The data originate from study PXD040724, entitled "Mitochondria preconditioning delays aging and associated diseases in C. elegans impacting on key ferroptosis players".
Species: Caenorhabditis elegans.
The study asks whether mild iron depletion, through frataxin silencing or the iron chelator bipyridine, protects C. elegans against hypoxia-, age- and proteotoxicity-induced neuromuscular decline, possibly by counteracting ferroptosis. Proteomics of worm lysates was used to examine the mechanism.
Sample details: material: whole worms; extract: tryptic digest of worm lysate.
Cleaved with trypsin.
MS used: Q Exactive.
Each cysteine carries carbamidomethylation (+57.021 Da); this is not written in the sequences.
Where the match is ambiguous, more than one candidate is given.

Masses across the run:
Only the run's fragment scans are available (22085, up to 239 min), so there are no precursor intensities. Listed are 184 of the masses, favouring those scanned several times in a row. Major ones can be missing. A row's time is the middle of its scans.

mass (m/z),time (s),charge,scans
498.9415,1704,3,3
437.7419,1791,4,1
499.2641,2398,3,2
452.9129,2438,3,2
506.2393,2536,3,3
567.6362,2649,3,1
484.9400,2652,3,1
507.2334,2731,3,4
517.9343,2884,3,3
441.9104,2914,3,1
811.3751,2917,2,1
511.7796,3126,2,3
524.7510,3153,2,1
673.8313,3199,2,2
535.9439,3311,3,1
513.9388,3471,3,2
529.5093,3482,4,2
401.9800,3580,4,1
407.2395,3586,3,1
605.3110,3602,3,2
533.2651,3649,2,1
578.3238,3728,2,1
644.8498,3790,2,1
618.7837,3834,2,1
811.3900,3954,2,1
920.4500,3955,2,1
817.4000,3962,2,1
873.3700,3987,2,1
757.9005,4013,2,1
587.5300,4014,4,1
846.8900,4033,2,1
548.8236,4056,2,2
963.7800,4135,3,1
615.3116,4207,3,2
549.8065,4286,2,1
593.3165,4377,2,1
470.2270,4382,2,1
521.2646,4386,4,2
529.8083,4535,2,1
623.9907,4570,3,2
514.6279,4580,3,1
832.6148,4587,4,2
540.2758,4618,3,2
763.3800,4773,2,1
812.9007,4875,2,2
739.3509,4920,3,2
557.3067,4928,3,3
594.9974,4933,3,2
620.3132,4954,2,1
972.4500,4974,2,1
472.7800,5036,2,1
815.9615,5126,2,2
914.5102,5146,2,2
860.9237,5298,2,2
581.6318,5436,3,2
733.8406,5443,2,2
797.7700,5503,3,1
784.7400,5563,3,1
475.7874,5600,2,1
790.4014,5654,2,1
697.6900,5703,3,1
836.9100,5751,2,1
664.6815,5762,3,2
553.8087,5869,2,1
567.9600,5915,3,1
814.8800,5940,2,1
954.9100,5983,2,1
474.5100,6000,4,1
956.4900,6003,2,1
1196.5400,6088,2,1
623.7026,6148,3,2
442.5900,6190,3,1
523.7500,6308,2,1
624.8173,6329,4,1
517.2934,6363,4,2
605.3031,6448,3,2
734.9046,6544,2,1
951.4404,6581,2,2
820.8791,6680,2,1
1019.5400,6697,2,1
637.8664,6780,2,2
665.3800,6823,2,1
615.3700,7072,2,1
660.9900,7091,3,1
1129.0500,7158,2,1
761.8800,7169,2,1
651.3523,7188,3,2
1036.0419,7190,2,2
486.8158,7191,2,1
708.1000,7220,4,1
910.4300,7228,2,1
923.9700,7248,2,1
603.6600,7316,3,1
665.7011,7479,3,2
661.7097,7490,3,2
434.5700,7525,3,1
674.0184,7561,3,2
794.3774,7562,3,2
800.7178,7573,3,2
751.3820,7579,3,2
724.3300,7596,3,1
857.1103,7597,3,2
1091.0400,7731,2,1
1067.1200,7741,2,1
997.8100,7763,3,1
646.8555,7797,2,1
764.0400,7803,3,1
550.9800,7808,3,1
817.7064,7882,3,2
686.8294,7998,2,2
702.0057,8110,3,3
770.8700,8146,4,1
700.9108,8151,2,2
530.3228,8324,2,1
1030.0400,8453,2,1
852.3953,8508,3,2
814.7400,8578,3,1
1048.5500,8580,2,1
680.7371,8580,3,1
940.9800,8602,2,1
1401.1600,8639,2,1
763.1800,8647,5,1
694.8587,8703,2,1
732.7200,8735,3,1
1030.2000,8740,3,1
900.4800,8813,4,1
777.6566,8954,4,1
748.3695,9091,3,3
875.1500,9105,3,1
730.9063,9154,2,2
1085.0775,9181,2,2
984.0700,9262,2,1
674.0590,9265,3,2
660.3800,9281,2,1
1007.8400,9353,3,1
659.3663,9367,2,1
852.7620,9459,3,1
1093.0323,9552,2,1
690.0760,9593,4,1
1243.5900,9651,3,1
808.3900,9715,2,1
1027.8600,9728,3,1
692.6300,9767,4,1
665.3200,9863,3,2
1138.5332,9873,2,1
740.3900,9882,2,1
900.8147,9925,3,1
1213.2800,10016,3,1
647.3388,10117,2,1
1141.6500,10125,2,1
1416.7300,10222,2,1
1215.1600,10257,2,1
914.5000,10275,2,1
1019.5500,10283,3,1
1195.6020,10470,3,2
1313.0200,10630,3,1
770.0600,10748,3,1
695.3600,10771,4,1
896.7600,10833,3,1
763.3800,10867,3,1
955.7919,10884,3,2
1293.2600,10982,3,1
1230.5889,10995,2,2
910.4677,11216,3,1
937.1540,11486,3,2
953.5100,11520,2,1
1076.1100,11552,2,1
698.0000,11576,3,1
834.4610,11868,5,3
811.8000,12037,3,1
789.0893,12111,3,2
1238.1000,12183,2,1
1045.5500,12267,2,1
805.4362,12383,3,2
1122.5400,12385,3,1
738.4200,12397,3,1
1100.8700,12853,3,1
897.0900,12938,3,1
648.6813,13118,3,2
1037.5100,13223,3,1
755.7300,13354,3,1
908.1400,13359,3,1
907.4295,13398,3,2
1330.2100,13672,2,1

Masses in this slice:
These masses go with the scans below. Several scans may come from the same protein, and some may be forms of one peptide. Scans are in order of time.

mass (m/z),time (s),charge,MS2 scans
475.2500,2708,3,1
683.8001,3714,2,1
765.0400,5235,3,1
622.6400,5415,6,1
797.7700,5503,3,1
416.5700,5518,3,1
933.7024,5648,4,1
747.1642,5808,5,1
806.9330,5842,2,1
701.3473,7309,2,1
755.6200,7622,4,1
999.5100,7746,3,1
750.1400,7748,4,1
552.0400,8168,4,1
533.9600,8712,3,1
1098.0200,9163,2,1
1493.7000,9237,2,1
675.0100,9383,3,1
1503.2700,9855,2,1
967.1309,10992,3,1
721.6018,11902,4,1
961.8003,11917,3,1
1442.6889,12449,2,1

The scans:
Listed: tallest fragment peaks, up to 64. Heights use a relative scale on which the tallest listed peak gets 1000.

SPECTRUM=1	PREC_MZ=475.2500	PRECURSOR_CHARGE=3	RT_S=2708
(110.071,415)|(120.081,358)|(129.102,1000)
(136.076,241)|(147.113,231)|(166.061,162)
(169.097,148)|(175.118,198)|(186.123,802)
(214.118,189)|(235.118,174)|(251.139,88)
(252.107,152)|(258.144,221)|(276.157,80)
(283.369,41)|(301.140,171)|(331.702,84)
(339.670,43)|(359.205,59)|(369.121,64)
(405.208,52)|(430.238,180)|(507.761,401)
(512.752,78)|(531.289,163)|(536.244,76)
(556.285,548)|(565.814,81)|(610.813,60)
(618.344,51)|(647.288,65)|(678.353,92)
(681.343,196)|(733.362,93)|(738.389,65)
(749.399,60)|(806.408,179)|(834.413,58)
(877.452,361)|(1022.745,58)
Assignment: NVVPHAQFTASPR
Estimated probability: 0.90
Source protein: L-type lectin-like domain-containing protein (ile-2, Q22170)
Fragment assignments: 186.123 = a2, 556.285 = y10++, 110.071 = imm(H), 507.761 = y9++, 877.452 = y8, 120.081 = imm(F), 175.118 = y1, 214.118 = b2, 430.238 = y4, 806.408 = y7, 235.118 = int PH, 531.289 = y5, 678.353 = y6, 359.205 = y3, 618.344 = b6

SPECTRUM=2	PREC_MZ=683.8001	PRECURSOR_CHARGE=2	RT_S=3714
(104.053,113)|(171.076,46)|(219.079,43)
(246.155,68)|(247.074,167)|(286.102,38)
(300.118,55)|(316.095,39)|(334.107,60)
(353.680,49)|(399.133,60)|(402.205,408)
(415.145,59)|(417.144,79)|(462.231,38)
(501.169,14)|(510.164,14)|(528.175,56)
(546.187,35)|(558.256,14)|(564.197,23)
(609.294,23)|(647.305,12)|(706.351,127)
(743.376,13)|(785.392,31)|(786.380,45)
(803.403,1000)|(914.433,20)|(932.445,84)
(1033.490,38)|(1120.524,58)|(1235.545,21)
Assignment: MDSTEPPFSEAR
Estimated probability: 0.99
Source protein: Elongation factor 1-alpha (eef-1A.1, P53013)
Fragment assignments: 803.403 = y7, 402.205 = y7++, 247.074 = b2, 706.351 = y6, 104.053 = imm(M), 932.445 = y8, 417.144 = b4-H2O, 246.155 = y2, 334.107 = b3, 1120.524 = y10, 353.680 = y6++, 786.380 = y7-NH3, 219.079 = a2, 316.095 = b3-H2O, 462.231 = y4, 1033.490 = y9, 546.187 = b5-H2O, 785.392 = y7-H2O, 609.294 = y5, 564.197 = b5, 1235.545 = y11, 914.433 = y8-H2O, 558.256 = int PPFSE

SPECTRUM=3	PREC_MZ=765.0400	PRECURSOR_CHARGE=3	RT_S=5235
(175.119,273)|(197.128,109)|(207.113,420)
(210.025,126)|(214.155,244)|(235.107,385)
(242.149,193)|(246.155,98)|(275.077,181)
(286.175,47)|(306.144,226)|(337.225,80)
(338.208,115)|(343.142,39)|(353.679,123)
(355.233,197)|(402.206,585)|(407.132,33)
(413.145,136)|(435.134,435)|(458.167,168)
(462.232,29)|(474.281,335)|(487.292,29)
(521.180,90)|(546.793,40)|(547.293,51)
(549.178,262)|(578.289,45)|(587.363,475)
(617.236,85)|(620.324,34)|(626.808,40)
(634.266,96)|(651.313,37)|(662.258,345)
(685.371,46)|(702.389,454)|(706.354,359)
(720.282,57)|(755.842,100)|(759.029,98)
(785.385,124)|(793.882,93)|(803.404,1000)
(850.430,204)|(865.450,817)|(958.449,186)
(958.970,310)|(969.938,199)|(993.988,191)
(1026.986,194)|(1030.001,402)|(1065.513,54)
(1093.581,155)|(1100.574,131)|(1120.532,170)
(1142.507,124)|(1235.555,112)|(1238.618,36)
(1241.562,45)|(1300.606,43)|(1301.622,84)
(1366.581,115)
Relative to scan 2, the neutral mass is about 926.51 Da heavier. Shared peaks include that scan's y2, y4, y6, y6++, y7, y7++, y10 and y11.
Assignment: QLIVACNKMDSTEPPFSEAR
Estimated probability: 0.99
Source protein: Elongation factor 1-alpha (eef-1A.1, P53013)
Fragment assignments: 803.404 = y7, 402.206 = y7++, 706.354 = y6, 175.119 = y1, 214.155 = a2, 969.938 = y17++, 355.233 = b3, 242.149 = b2, 1120.532 = y10, 353.679 = y6++, 338.208 = b3-NH3, 1366.581 = y12, 1235.555 = y11, 246.155 = y2, 759.029 = precursor-H2O+++, 337.225 = b3-H2O, 685.371 = b6, 578.289 = b10-H2O++, 462.232 = y4

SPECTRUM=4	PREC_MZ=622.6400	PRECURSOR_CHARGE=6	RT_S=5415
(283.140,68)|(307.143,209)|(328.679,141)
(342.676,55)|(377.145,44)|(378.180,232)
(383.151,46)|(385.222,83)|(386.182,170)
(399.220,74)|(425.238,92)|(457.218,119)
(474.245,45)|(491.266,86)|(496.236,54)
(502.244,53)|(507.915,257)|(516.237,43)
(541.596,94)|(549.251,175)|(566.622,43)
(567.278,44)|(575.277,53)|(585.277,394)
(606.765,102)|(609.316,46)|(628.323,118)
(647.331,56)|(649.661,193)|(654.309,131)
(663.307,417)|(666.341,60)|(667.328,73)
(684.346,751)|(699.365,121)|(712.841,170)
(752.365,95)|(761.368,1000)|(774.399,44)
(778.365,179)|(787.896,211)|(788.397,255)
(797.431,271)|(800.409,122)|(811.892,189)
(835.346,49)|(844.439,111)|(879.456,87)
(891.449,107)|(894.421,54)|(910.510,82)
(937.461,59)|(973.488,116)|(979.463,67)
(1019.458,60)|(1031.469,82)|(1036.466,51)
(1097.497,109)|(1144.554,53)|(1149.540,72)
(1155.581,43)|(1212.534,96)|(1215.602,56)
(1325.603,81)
Assignment: TFHAQVIIMNHPGQISNGYTPVLDCHTAHIACK
Estimated probability: 0.99
Source protein: Elongation factor 1-alpha (eef-1A.1, P53013)
Fragment assignments: 761.368 = y13++, 684.346 = b6, 663.307 = y11++, 585.277 = b5, 797.431 = b7, 507.915 = y13+++, 788.397 = b14++ 13C, 378.180 = y3, 787.896 = b14++, 307.143 = y2, 811.892 = y14++, 549.251 = y9++, 712.841 = y12++, 386.182 = b3, 800.409 = y7, 699.365 = y6, 457.218 = b4, 628.323 = y5, 973.488 = b18++, 844.439 = b15++, 1097.497 = y9, 606.765 = y10++, 1212.534 = y10, 752.365 = y13-H2O++, 541.596 = y14+++, 425.238 = int PVLD, 491.266 = y4, 910.510 = b8, 1325.603 = y11, 399.220 = b7++, 283.140 = int PGQ, 666.341 = b6-H2O, 937.461 = y8, 342.676 = b6++, 496.236 = int IMNH, 383.151 = int MNH

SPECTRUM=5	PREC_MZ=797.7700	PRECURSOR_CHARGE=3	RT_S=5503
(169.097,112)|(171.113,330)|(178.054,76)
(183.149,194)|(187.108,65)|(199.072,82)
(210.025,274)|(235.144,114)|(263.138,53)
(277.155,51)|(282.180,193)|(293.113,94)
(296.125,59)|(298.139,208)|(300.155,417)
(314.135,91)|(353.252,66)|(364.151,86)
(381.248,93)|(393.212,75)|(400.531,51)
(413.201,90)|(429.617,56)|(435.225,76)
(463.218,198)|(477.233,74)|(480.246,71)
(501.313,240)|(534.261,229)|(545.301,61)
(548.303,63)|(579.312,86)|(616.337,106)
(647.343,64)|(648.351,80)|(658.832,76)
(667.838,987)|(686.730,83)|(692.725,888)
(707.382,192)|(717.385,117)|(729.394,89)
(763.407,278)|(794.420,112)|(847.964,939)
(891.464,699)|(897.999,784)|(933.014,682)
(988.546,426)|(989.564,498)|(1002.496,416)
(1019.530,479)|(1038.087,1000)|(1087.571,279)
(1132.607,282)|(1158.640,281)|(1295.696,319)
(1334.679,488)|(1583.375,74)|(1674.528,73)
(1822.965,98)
Assignment: no confident match
A peptide near this m/z would explain some peaks: VAEYIQGAFANGNIK, 2+, precursor 797.91. Ions: 171.113 = b2, 300.155 = b3, 463.218 = b4, 545.301 = y5, 616.337 = y6, 763.407 = y7, 891.464 = y9, 1019.530 = y10, 1132.607 = y11

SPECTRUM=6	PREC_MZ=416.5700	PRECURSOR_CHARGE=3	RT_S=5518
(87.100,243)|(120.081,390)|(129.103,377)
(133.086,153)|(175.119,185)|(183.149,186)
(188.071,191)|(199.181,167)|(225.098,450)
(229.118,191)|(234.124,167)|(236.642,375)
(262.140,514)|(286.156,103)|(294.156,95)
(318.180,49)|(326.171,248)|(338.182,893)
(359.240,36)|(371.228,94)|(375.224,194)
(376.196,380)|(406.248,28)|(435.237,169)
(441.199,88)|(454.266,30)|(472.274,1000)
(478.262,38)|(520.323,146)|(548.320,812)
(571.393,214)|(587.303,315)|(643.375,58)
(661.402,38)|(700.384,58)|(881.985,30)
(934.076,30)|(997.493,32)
Assignment: SHLPLIDPLDK
Estimated probability: 0.99
Source protein: Aminomethyltransferase (gcst-1, Q22968)
Fragment assignments: 472.274 = y4, 338.182 = b3, 548.320 = b5, 262.140 = y2, 225.098 = b2, 129.103 = y1-H2O, 236.642 = y4++, 587.303 = y5, 326.171 = int IDP, 375.224 = y3, 229.118 = int ID, 435.237 = b4, 520.323 = a5, 294.156 = y5++, 441.199 = int DPLD, 700.384 = y6, 661.402 = b6, 454.266 = y4-H2O

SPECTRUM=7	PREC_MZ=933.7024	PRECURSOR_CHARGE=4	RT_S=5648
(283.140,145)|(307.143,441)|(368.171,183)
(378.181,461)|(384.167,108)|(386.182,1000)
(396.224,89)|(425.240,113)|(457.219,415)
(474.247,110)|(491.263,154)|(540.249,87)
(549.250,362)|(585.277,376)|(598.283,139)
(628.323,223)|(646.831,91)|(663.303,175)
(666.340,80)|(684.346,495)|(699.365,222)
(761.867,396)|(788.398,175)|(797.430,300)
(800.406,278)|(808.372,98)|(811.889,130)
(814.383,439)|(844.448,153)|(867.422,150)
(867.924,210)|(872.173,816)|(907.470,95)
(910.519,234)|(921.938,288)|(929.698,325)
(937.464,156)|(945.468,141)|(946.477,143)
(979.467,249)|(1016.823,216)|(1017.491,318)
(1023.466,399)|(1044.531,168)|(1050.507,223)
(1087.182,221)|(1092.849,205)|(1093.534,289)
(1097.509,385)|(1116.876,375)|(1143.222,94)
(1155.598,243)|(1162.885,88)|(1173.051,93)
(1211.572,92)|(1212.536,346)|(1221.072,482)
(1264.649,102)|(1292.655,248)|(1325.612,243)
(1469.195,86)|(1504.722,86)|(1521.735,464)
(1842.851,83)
Relative to scan 4, the neutral mass is about 0.98 Da heavier. The peaks in common include that scan's y7, y8, y9, y9++, y10, y11, y11++ and y14++.
Assignment: TFHAQVIIMNHPGQISN[+0.9840]GYTPVLDCHTAHIACK
Estimated probability: 0.80
Competing matches: TFHAQVIIMNHPGQ[+0.9840]ISNGYTPVLDCHTAHIACK 0.10
Source protein: Elongation factor 1-alpha (eef-1A.1, P53013)
Fragment assignments for the first candidate: 386.182 = b3, 684.346 = b6, 1521.735 = y13, 378.181 = y3, 307.143 = y2, 457.219 = b4, 1097.509 = y9, 585.277 = b5, 549.250 = y9++, 1212.536 = y10, 797.430 = b7, 921.938 = y16++, 800.406 = y7, 1292.655 = b11, 1325.612 = y11, 1155.598 = b10, 910.519 = b8, 628.323 = y5, 699.365 = y6, 1016.823 = y27+++, 368.171 = b3-H2O, 663.303 = y11++, 937.464 = y8, 491.263 = y4, 844.448 = b15++, 283.140 = int PGQ, 945.468 = b17++, 598.283 = int PGQISN[+0.9840], 811.889 = y14++, 425.240 = int PVLD, 474.247 = y4-NH3, 1211.572 = y22-H2O++, 646.831 = b11++, 396.224 = int PGQI, 540.249 = y9-H2O++, 1504.722 = y13-NH3, 1842.851 = y16, 666.340 = b6-H2O

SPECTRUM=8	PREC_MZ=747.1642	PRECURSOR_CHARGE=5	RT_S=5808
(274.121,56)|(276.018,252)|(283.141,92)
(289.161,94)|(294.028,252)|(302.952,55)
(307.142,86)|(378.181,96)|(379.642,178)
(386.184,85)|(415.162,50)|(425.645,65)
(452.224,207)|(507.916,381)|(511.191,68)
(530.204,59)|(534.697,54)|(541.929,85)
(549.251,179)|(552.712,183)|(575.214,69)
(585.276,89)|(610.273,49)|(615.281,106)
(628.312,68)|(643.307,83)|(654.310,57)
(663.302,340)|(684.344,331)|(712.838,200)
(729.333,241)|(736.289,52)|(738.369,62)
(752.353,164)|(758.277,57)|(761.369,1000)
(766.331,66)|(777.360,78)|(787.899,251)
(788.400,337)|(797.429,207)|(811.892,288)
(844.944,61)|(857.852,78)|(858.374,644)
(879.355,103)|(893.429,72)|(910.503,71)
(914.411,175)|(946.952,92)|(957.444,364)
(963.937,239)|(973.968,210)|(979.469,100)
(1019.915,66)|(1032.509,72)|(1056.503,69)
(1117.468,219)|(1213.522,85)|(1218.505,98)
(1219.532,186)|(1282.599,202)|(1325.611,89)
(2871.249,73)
Assignment: TFHAQVIIMNHPGQISN[+0.9840]GYTPVLDCHTAHIACK
Estimated probability: 0.50
Competing matches: TFHAQVIIMN[+0.9840]HPGQISNGYTPVLDCHTAHIACK 0.20; TFHAQVIIMNHPGQ[+0.9840]ISNGYTPVLDCHTAHIACK 0.10; TFHAQVIIMNHPGQISNGYTPVLDCHTAHIACK at M+1 0.05
Source protein: Elongation factor 1-alpha (eef-1A.1, P53013)
Fragment assignments for the first candidate: 761.369 = y13++, 507.916 = y13+++, 663.302 = y11++, 788.400 = b14++ 13C, 684.344 = b6, 811.892 = y14++, 787.899 = b14++, 973.968 = b18++, 797.429 = b7, 712.838 = y12++, 549.251 = y9++, 752.353 = y13-H2O++, 378.181 = y3, 283.141 = int PGQ, 585.276 = b5, 1325.611 = y11, 307.142 = y2, 386.184 = b3, 893.429 = y15++, 910.503 = b8, 628.312 = y5, 654.310 = y11-H2O++

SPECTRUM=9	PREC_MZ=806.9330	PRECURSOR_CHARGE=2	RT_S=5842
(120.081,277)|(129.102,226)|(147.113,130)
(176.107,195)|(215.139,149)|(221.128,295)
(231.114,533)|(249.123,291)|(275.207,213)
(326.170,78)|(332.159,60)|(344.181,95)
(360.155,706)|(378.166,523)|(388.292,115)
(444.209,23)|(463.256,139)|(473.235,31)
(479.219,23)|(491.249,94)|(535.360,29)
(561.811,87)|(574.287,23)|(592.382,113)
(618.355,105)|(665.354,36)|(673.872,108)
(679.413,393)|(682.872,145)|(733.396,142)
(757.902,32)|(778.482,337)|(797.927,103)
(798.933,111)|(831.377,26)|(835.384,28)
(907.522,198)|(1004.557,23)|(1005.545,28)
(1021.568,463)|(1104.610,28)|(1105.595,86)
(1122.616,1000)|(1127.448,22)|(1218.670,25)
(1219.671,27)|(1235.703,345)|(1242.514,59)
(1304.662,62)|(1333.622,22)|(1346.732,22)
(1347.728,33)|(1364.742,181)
Assignment: FTEITNEVSGFIKK
Estimated probability: 0.99
Source protein: Elongation factor 1-alpha (eef-1A.1, P53013)
Fragment assignments: 1122.616 = y10, 360.155 = b3-H2O, 231.114 = b2-H2O, 378.166 = b3, 1021.568 = y9, 679.413 = y6, 1235.703 = y11, 778.482 = y7, 221.128 = a2, 249.123 = b2, 120.081 = imm(F), 129.102 = y1-H2O, 275.207 = y2, 907.522 = y8, 1364.742 = y12, 215.139 = int IT, 682.872 = y12++, 733.396 = y13++, 463.256 = a4, 147.113 = y1, 388.292 = y3, 592.382 = y5, 673.872 = y12-H2O++, 618.355 = y11++, 797.927 = precursor-H2O++, 344.181 = int TEI, 491.249 = b4, 561.811 = y10++, 1105.595 = y10-NH3, 326.170 = int TEI-H2O, 1347.728 = y12-H2O 13C, 473.235 = b4-H2O, 535.360 = y4, 835.384 = b7, 1104.610 = y10-H2O, 1219.671 = y11-NH3 13C, 1218.670 = y11-NH3, 574.287 = b5-H2O, 444.209 = int TNEV, 1346.732 = y12-H2O

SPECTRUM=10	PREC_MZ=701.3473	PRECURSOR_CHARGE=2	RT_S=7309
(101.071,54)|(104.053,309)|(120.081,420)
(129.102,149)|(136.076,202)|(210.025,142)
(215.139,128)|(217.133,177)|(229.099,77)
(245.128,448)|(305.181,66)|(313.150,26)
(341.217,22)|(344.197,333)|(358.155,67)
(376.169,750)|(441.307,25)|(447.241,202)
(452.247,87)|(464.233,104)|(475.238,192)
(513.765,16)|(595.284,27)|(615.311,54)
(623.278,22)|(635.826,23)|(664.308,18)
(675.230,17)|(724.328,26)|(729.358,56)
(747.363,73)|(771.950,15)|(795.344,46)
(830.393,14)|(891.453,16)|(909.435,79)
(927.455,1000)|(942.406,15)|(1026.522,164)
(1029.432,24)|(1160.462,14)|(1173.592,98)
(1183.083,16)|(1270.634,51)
Assignment: MPFVPTNYFTGK
Estimated probability: 0.99
Source protein: Aminomethyltransferase (gcst-1, Q22968)
Fragment assignments: 927.455 = y8, 376.169 = b3, 245.128 = int PF, 120.081 = imm(F), 344.197 = int PFV, 104.053 = imm(M), 447.241 = a4, 136.076 = imm(Y), 475.238 = b4, 217.133 = int PF-CO, 1026.522 = y9, 129.102 = y1-H2O, 464.233 = y8++, 1173.592 = y10, 452.247 = y4, 909.435 = y8-H2O, 229.099 = b2, 358.155 = b3-H2O, 305.181 = y3, 729.358 = y6, 615.311 = y5, 1270.634 = y11, 313.150 = int PTN, 724.328 = int PTNYFT, 635.826 = y11++, 623.278 = int PTNYF, 513.765 = y9++, 830.393 = y7

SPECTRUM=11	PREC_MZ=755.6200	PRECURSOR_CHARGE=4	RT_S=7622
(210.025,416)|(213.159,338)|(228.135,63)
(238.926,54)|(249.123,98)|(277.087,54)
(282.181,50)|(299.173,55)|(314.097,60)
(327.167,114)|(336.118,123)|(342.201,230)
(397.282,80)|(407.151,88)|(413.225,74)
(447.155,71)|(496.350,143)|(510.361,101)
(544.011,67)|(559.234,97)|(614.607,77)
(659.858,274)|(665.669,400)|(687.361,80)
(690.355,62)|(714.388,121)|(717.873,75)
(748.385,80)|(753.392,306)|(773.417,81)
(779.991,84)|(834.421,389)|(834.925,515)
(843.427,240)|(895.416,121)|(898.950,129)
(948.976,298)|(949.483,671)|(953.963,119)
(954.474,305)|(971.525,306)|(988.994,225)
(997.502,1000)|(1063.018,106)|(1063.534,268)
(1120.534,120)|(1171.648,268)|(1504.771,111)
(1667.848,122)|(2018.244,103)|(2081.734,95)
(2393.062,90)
Assignment: LVEFAGYDMPTQYADFSIKESTIHTR
Estimated probability: 0.99
Source protein: Aminomethyltransferase (gcst-1, Q22968)
Fragment assignments: 997.502 = y17++, 949.483 = y16++ 13C, 834.925 = y14++ 13C, 834.421 = y14++, 213.159 = b2, 971.525 = y8, 948.976 = y16++, 659.858 = y11++, 1171.648 = y10, 843.427 = y7, 342.201 = b3, 988.994 = y17-NH3++, 336.118 = int GYD, 1667.848 = y14, 895.416 = b8, 714.388 = y6, 1120.534 = y19++, 327.167 = int PTQ, 1504.771 = y13, 1063.018 = y18++, 413.225 = y3

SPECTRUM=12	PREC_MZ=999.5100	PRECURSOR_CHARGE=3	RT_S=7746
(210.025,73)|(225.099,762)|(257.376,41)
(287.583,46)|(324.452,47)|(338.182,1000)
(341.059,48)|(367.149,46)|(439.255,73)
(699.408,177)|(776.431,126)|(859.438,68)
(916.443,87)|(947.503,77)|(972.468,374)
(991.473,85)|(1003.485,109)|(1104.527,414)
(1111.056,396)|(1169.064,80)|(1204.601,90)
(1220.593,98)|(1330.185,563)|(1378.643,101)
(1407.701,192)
Relative to scan 6, this peptide measures about 1748.82 Da heavier. The peaks in common include that scan's b2 and b3. Shifted by that mass, divided by the ion's charge: that scan's y4++ to 1111.056 (y21++ here).
Assignment: SHLPLIDPLDKCSIGFVTSGCPSPTLGK
Estimated probability: 0.90
Source protein: Aminomethyltransferase (gcst-1, Q22968)
Fragment assignments: 338.182 = b3, 225.099 = b2, 1330.185 = y25++, 1104.527 = y11, 1111.056 = y21++, 1407.701 = y14, 699.408 = y7, 776.431 = b7, 1003.485 = y10, 916.443 = y9, 439.255 = int PLID, 859.438 = y8

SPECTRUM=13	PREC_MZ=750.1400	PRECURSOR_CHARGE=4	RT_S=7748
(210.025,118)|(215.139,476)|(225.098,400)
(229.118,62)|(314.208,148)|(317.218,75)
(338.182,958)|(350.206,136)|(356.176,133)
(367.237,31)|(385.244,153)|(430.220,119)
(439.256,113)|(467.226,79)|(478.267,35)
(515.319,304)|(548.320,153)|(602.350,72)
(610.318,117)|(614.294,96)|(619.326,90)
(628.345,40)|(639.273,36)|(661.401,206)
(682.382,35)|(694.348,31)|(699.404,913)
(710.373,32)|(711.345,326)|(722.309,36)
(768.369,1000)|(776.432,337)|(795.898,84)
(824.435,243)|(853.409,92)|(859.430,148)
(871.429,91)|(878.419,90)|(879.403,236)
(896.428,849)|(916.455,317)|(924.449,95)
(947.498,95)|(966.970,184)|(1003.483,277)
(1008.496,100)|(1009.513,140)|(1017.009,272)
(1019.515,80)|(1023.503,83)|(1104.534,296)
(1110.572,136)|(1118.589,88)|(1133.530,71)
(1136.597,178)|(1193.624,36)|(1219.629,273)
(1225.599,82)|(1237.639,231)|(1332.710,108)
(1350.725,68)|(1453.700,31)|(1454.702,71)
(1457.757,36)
Assignment: SHLPLIDPLDKCSIGFVTSGCPSPTLGK at M+1
Estimated probability: 0.90
Source protein: Aminomethyltransferase (gcst-1, Q22968)
Fragment assignments: 338.182 = b3, 699.404 = y7, 215.139 = int TL, 225.098 = b2, 776.432 = b7, 916.455 = y9, 515.319 = y5, 1104.534 = y11, 1003.483 = y10, 661.401 = b6, 548.320 = b5, 859.430 = y8, 350.206 = y7++, 430.220 = y8++, 439.256 = int PLID, 614.294 = int PLDKC, 795.898 = y16-NH3++, 317.218 = y3, 602.350 = y6, 229.118 = int ID, 682.382 = y7-NH3

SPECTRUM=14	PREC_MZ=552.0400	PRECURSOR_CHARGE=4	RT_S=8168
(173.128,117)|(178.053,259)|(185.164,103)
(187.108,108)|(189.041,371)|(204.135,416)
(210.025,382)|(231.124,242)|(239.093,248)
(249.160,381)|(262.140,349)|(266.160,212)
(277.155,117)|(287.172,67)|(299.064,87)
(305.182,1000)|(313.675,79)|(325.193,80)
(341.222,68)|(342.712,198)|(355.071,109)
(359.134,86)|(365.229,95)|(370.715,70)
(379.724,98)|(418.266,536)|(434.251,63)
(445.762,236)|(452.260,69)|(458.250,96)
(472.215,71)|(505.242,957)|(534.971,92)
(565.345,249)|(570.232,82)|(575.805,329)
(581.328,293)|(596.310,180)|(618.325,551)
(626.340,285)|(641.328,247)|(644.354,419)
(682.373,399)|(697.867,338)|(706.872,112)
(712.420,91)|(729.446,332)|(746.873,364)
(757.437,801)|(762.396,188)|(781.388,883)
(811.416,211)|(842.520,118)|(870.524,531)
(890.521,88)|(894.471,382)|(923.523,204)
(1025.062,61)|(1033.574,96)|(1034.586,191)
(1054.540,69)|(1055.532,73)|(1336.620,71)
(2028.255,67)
Assignment: KHVSLFDVSHMLQTYITGK at M+1
Estimated probability: 0.85
Source protein: Aminomethyltransferase (gcst-1, Q22968)
Fragment assignments: 305.182 = y3, 418.266 = y4, 204.135 = y2, 682.373 = y6, 746.873 = y13++, 697.867 = b12++, 575.805 = b10++, 581.328 = y5, 565.345 = b5, 641.328 = b11++, 266.160 = b2, 811.416 = y14-H2O++, 923.523 = y8, 596.310 = y10++, 187.108 = y2-NH3, 365.229 = b3, 712.420 = b6, 1054.540 = y9, 452.260 = b4, 287.172 = y3-H2O, 434.251 = b4-H2O

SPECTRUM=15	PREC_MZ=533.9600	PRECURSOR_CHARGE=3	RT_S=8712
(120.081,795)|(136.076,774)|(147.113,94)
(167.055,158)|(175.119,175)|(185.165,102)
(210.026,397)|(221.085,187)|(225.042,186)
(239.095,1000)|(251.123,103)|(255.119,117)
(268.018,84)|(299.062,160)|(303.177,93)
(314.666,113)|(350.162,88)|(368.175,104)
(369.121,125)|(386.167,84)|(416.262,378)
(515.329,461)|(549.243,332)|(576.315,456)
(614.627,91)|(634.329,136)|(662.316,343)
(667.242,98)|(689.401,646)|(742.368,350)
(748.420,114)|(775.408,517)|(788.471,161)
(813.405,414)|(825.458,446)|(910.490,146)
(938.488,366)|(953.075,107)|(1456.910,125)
Assignment: DRNYLLYFVLQR
Estimated probability: 0.99
Source protein: DNA primase small subunit (pri-1, P34471)
Fragment assignments: 120.081 = imm(F), 136.076 = imm(Y), 775.408 = b6, 515.329 = y4, 825.458 = y6, 416.262 = y3, 549.243 = b4, 175.119 = y1, 303.177 = y2

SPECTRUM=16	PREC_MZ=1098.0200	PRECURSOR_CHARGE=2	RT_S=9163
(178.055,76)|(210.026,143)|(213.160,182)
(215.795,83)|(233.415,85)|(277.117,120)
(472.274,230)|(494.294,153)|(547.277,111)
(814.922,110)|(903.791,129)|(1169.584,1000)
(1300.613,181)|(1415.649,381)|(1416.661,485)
Assignment: LVEFAGYDMPTQYADFSIK
Estimated probability: 0.90
Source protein: Aminomethyltransferase (gcst-1, Q22968)
Fragment assignments: 1169.584 = y10, 1416.661 = y12 13C, 1415.649 = y12, 213.160 = b2, 1300.613 = y11, 494.294 = y4, 277.117 = int EF

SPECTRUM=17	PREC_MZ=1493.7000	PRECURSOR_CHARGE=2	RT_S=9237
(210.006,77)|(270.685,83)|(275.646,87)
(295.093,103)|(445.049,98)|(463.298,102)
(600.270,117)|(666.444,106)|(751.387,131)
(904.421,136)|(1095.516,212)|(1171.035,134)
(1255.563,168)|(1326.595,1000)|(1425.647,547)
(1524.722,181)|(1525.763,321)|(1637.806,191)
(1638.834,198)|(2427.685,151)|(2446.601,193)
Assignment: NMITGTSQADCAVLVVACGTGEFEAGISK
Estimated probability: 0.90
Source protein: Elongation factor 1-alpha (eef-1A.1, P53013)
Fragment assignments: 1326.595 = y13, 1425.647 = y14, 1095.516 = y11, 1637.806 = y16, 1524.722 = y15, 1255.563 = y12, 904.421 = b9, 751.387 = y7, 600.270 = b6-H2O

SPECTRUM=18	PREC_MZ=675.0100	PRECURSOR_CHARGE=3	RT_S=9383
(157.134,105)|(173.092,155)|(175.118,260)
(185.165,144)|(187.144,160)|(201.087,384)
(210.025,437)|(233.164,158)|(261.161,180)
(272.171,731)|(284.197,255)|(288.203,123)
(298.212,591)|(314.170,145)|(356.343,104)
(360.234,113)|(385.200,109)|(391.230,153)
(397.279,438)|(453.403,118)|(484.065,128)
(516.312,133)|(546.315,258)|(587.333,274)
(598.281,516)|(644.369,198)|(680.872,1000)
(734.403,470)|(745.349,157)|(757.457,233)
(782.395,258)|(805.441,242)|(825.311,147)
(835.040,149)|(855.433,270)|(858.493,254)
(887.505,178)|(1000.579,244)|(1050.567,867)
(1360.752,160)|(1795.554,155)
Assignment: EALFSDPNVYDILWGKR
Estimated probability: 0.90
Source protein: Phospholipid/glycerol acyltransferase domain-containing protein (CELE_Y38C1AA.1, H2KZW8)
Fragment assignments: 680.872 = y11++, 1050.567 = y8, 201.087 = b2, 855.433 = y14++, 175.118 = y1, 546.315 = y4, 887.505 = y7, 1360.752 = y11, 173.092 = a2, 314.170 = b3, 360.234 = y3

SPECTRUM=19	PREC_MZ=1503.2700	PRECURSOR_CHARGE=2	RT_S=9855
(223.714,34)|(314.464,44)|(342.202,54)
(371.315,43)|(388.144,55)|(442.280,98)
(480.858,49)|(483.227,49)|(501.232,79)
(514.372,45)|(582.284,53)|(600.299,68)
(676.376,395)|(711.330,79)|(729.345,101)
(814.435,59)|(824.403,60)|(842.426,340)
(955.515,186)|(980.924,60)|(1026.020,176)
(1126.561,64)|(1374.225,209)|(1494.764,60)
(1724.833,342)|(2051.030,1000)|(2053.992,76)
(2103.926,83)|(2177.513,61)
Assignment: SGDAGIVELIPTKPLCVESFTDYAPLGR
Estimated probability: 0.90
Source protein: Elongation factor 1-alpha (eef-1A.1, P53013)
Fragment assignments: 2051.030 = y18, 676.376 = y6, 1724.833 = y15, 842.426 = b9, 955.515 = b10, 1026.020 = y18++, 729.345 = b8, 442.280 = y4, 711.330 = b8-H2O, 501.232 = b6, 600.299 = b7, 1126.561 = y10, 1494.764 = precursor-NH3++, 814.435 = a9, 388.144 = b5, 342.202 = int IVE, 582.284 = b7-H2O, 483.227 = b6-H2O

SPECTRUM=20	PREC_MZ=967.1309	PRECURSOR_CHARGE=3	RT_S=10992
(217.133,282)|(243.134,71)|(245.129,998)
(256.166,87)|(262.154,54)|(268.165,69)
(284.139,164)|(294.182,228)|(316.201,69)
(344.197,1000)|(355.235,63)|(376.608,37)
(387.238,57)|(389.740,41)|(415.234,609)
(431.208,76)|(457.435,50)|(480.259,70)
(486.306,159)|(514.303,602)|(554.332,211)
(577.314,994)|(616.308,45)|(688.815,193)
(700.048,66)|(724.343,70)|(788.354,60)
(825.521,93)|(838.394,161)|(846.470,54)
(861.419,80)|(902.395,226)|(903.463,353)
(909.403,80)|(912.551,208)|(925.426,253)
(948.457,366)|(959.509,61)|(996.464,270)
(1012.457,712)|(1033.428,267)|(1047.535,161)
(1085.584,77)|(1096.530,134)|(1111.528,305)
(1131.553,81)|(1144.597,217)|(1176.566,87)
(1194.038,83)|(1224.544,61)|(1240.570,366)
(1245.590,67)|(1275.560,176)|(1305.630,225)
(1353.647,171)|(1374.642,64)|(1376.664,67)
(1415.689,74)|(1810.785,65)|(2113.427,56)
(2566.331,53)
Assignment: AVPFVPISGFNGDNMLEVSSNM[+15.9949]PWFK
Estimated probability: 0.99
Source protein: Elongation factor 1-alpha (eef-1A.1, P53013)
Fragment assignments: 344.197 = int VPF, 577.314 = y4, 1012.457 = y8, 415.234 = b4, 514.303 = b5, 948.457 = y8-CH4SO, 1240.570 = y10, 1111.528 = y9, 925.426 = y7, 294.182 = y2, 554.332 = int PFVPI, 1353.647 = y11, 838.394 = y6, 486.306 = a5, 1176.566 = y10-CH4SO, 431.208 = int PWF, 1415.689 = b14, 724.343 = y5, 480.259 = y3, 268.165 = b3, 387.238 = a4, 616.308 = int PISGFN

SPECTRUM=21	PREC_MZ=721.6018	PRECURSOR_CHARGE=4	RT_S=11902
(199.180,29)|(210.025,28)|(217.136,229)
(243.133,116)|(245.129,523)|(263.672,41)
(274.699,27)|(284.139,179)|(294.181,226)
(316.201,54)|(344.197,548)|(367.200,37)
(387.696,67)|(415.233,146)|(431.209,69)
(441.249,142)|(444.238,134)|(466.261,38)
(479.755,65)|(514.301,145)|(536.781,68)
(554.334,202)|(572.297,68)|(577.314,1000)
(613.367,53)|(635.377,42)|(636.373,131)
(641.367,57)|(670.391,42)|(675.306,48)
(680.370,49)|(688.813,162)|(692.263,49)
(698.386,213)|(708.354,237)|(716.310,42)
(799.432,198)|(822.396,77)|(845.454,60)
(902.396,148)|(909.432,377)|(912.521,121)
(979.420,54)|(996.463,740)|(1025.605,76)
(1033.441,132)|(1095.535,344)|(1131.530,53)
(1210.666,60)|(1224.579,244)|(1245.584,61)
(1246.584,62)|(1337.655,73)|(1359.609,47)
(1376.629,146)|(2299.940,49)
Relative to scan 20, the neutral mass is about 15.99 Da lighter. Recurring here: scan 20's b4, b5, y2 and y4. Shifted by that mass: that scan's y5 to 708.354, y6 to 822.396, y7 to 909.432, y8 to 996.463, y9 to 1095.535.
Assignment: AVPFVPISGFNGDNMLEVSSNMPWFK
Estimated probability: 0.90
Source protein: Elongation factor 1-alpha (eef-1A.1, P53013)
Fragment assignments: 577.314 = y4, 996.463 = y8, 344.197 = int VPF, 245.129 = int PF, 909.432 = y7, 1095.535 = y9, 1224.579 = y10, 708.354 = y5, 217.136 = int PF-CO, 294.181 = y2, 554.334 = int PFVPI, 284.139 = int PW, 415.233 = b4, 514.301 = b5, 441.249 = int PFVP, 243.133 = int LE, 822.396 = y6, 1337.655 = y11, 431.209 = int PWF, 641.367 = int PFVPIS

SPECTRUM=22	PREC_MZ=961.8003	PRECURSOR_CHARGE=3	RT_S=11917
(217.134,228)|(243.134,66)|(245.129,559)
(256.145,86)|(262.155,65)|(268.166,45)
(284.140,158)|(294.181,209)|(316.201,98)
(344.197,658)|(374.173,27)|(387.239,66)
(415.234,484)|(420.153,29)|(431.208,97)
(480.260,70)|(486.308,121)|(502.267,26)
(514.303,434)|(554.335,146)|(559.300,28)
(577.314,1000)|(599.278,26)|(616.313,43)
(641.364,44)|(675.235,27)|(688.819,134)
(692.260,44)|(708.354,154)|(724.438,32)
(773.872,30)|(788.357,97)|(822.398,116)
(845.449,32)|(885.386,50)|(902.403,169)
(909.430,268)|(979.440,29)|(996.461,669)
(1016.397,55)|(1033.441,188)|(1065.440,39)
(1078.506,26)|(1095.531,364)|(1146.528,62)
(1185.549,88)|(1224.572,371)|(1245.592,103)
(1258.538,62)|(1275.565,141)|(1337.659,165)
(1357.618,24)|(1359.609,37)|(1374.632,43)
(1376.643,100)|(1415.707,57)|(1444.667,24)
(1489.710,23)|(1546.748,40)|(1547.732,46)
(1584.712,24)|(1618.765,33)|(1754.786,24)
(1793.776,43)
The same neutral mass as scan 21, in a different charge state and at about the same time. Recurring here: that scan's y4, y5, y6, y7, y8, y9, y10 and y11.
Assignment: AVPFVPISGFNGDNMLEVSSNMPWFK
Estimated probability: 0.99
Source protein: Elongation factor 1-alpha (eef-1A.1, P53013)
Fragment assignments: 577.314 = y4, 996.461 = y8, 344.197 = int VPF, 245.129 = int PF, 415.234 = b4, 514.303 = b5, 1224.572 = y10, 1095.531 = y9, 909.430 = y7, 217.134 = int PF-CO, 294.181 = y2, 1337.659 = y11, 284.140 = int PW, 708.354 = y5, 554.335 = int PFVPI, 486.308 = a5, 822.398 = y6, 431.208 = int PWF, 1185.549 = y21++, 256.145 = int PW-CO, 480.260 = y3, 243.134 = int LE, 387.239 = a4, 1415.707 = b14, 268.166 = b3, 641.364 = int PFVPIS, 616.313 = int PISGFN, 1546.748 = b15, 724.438 = b7, 979.440 = y8-NH3, 420.153 = int SSNM, 559.300 = y4-H2O, 374.173 = int MLE, 1078.506 = y9-NH3, 502.267 = int PISGF, 1754.786 = y15

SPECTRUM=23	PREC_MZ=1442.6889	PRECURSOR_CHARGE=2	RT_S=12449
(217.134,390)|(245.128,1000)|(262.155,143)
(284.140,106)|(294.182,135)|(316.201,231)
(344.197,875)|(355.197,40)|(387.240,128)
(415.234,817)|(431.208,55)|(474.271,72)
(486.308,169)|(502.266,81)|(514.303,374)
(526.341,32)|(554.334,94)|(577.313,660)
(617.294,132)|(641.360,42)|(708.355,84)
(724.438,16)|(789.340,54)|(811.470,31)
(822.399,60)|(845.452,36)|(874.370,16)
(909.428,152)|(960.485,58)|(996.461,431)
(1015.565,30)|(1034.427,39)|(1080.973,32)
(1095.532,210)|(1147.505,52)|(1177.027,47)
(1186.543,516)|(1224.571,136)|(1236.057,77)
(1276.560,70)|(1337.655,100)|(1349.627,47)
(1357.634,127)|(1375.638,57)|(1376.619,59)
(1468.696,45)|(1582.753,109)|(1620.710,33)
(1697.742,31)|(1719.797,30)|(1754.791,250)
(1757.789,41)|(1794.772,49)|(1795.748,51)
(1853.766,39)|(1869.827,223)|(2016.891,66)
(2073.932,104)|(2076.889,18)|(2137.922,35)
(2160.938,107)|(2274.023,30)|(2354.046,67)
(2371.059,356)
Compared with scan 22, this peptide measures about 0.98 Da heavier. Recurring here: that scan's y5, y6, y7, y8, y9, y10, y11 and y15.
Assignment: AVPFVPISGFN[+0.9840]GDNMLEVSSNMPWFK
Estimated probability: 0.99
Source protein: Elongation factor 1-alpha (eef-1A.1, P53013)
Fragment assignments: 245.128 = int PF, 344.197 = int VPF, 415.234 = b4, 577.313 = y4, 996.461 = y8, 217.134 = int PF-CO, 514.303 = b5, 2371.059 = y21, 1754.791 = y15, 1869.827 = y16, 1095.532 = y9, 486.308 = a5, 909.428 = y7, 1224.571 = y10, 294.182 = y2, 617.294 = int PISGFN[+0.9840], 387.240 = a4, 1357.634 = y24++, 1582.753 = y13, 2160.938 = y19, 284.140 = int PW, 1337.655 = y11, 554.334 = int PFVPI, 708.355 = y5, 502.266 = int PISGF, 2354.046 = y21-NH3, 2016.891 = y17, 822.399 = y6, 431.208 = int PWF, 1177.027 = y21-H2O++, 1468.696 = y12, 355.197 = int PISG, 1080.973 = y19++, 811.470 = b8, 2274.023 = y20, 1015.565 = b10, 724.438 = b7

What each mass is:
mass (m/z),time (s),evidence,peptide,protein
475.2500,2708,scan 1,NVVPHAQFTASPR,ile-2
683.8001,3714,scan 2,MDSTEPPFSEAR,eef-1A.1
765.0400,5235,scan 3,QLIVACNKMDSTEPPFSEAR,eef-1A.1
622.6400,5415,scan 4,TFHAQVIIMNHPGQISNGYTPVLDCHTAHIACK,eef-1A.1
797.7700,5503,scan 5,unknown,-
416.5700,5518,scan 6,SHLPLIDPLDK,gcst-1
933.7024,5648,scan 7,TFHAQVIIMNHPGQISN[+0.9840]GYTPVLDCHTAHIACK (site uncertain),eef-1A.1
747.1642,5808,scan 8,TFHAQVIIMNHPGQISN[+0.9840]GYTPVLDCHTAHIACK (modification uncertain),eef-1A.1
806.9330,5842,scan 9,FTEITNEVSGFIKK,eef-1A.1
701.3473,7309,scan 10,MPFVPTNYFTGK,gcst-1
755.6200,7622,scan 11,LVEFAGYDMPTQYADFSIKESTIHTR,gcst-1
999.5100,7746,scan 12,SHLPLIDPLDKCSIGFVTSGCPSPTLGK,gcst-1
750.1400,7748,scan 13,SHLPLIDPLDKCSIGFVTSGCPSPTLGK at M+1,gcst-1
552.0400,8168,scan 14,KHVSLFDVSHMLQTYITGK at M+1,gcst-1
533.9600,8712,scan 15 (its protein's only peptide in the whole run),DRNYLLYFVLQR,pri-1 (rests on one peptide)
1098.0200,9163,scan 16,LVEFAGYDMPTQYADFSIK,gcst-1
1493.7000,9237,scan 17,NMITGTSQADCAVLVVACGTGEFEAGISK,eef-1A.1
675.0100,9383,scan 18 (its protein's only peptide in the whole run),EALFSDPNVYDILWGKR,Phospholipid/glycerol acyltransferase domain-containing protein (H2KZW8) (rests on one peptide)
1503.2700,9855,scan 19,SGDAGIVELIPTKPLCVESFTDYAPLGR,eef-1A.1
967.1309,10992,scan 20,AVPFVPISGFNGDNMLEVSSNM[+15.9949]PWFK,eef-1A.1
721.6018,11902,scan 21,AVPFVPISGFNGDNMLEVSSNMPWFK,eef-1A.1
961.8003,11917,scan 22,AVPFVPISGFNGDNMLEVSSNMPWFK,eef-1A.1
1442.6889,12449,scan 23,AVPFVPISGFN[+0.9840]GDNMLEVSSNMPWFK,eef-1A.1

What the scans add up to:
- Scans 2, 3, 4, 7, 8, 9, 17, 19, 20, 21, 22 and 23: 7 peptides of Elongation factor 1-alpha (eef-1A.1, P53013). These scans cover residues 101-129, 147-180, 187-212, 339-371 and 396-423 of its 463 residues.
- Scans 6, 10, 11, 12, 13, 14 and 16: 6 peptides of Aminomethyltransferase (gcst-1, Q22968). These scans cover residues 41-85, 330-357 and 391-402 of its 402 residues.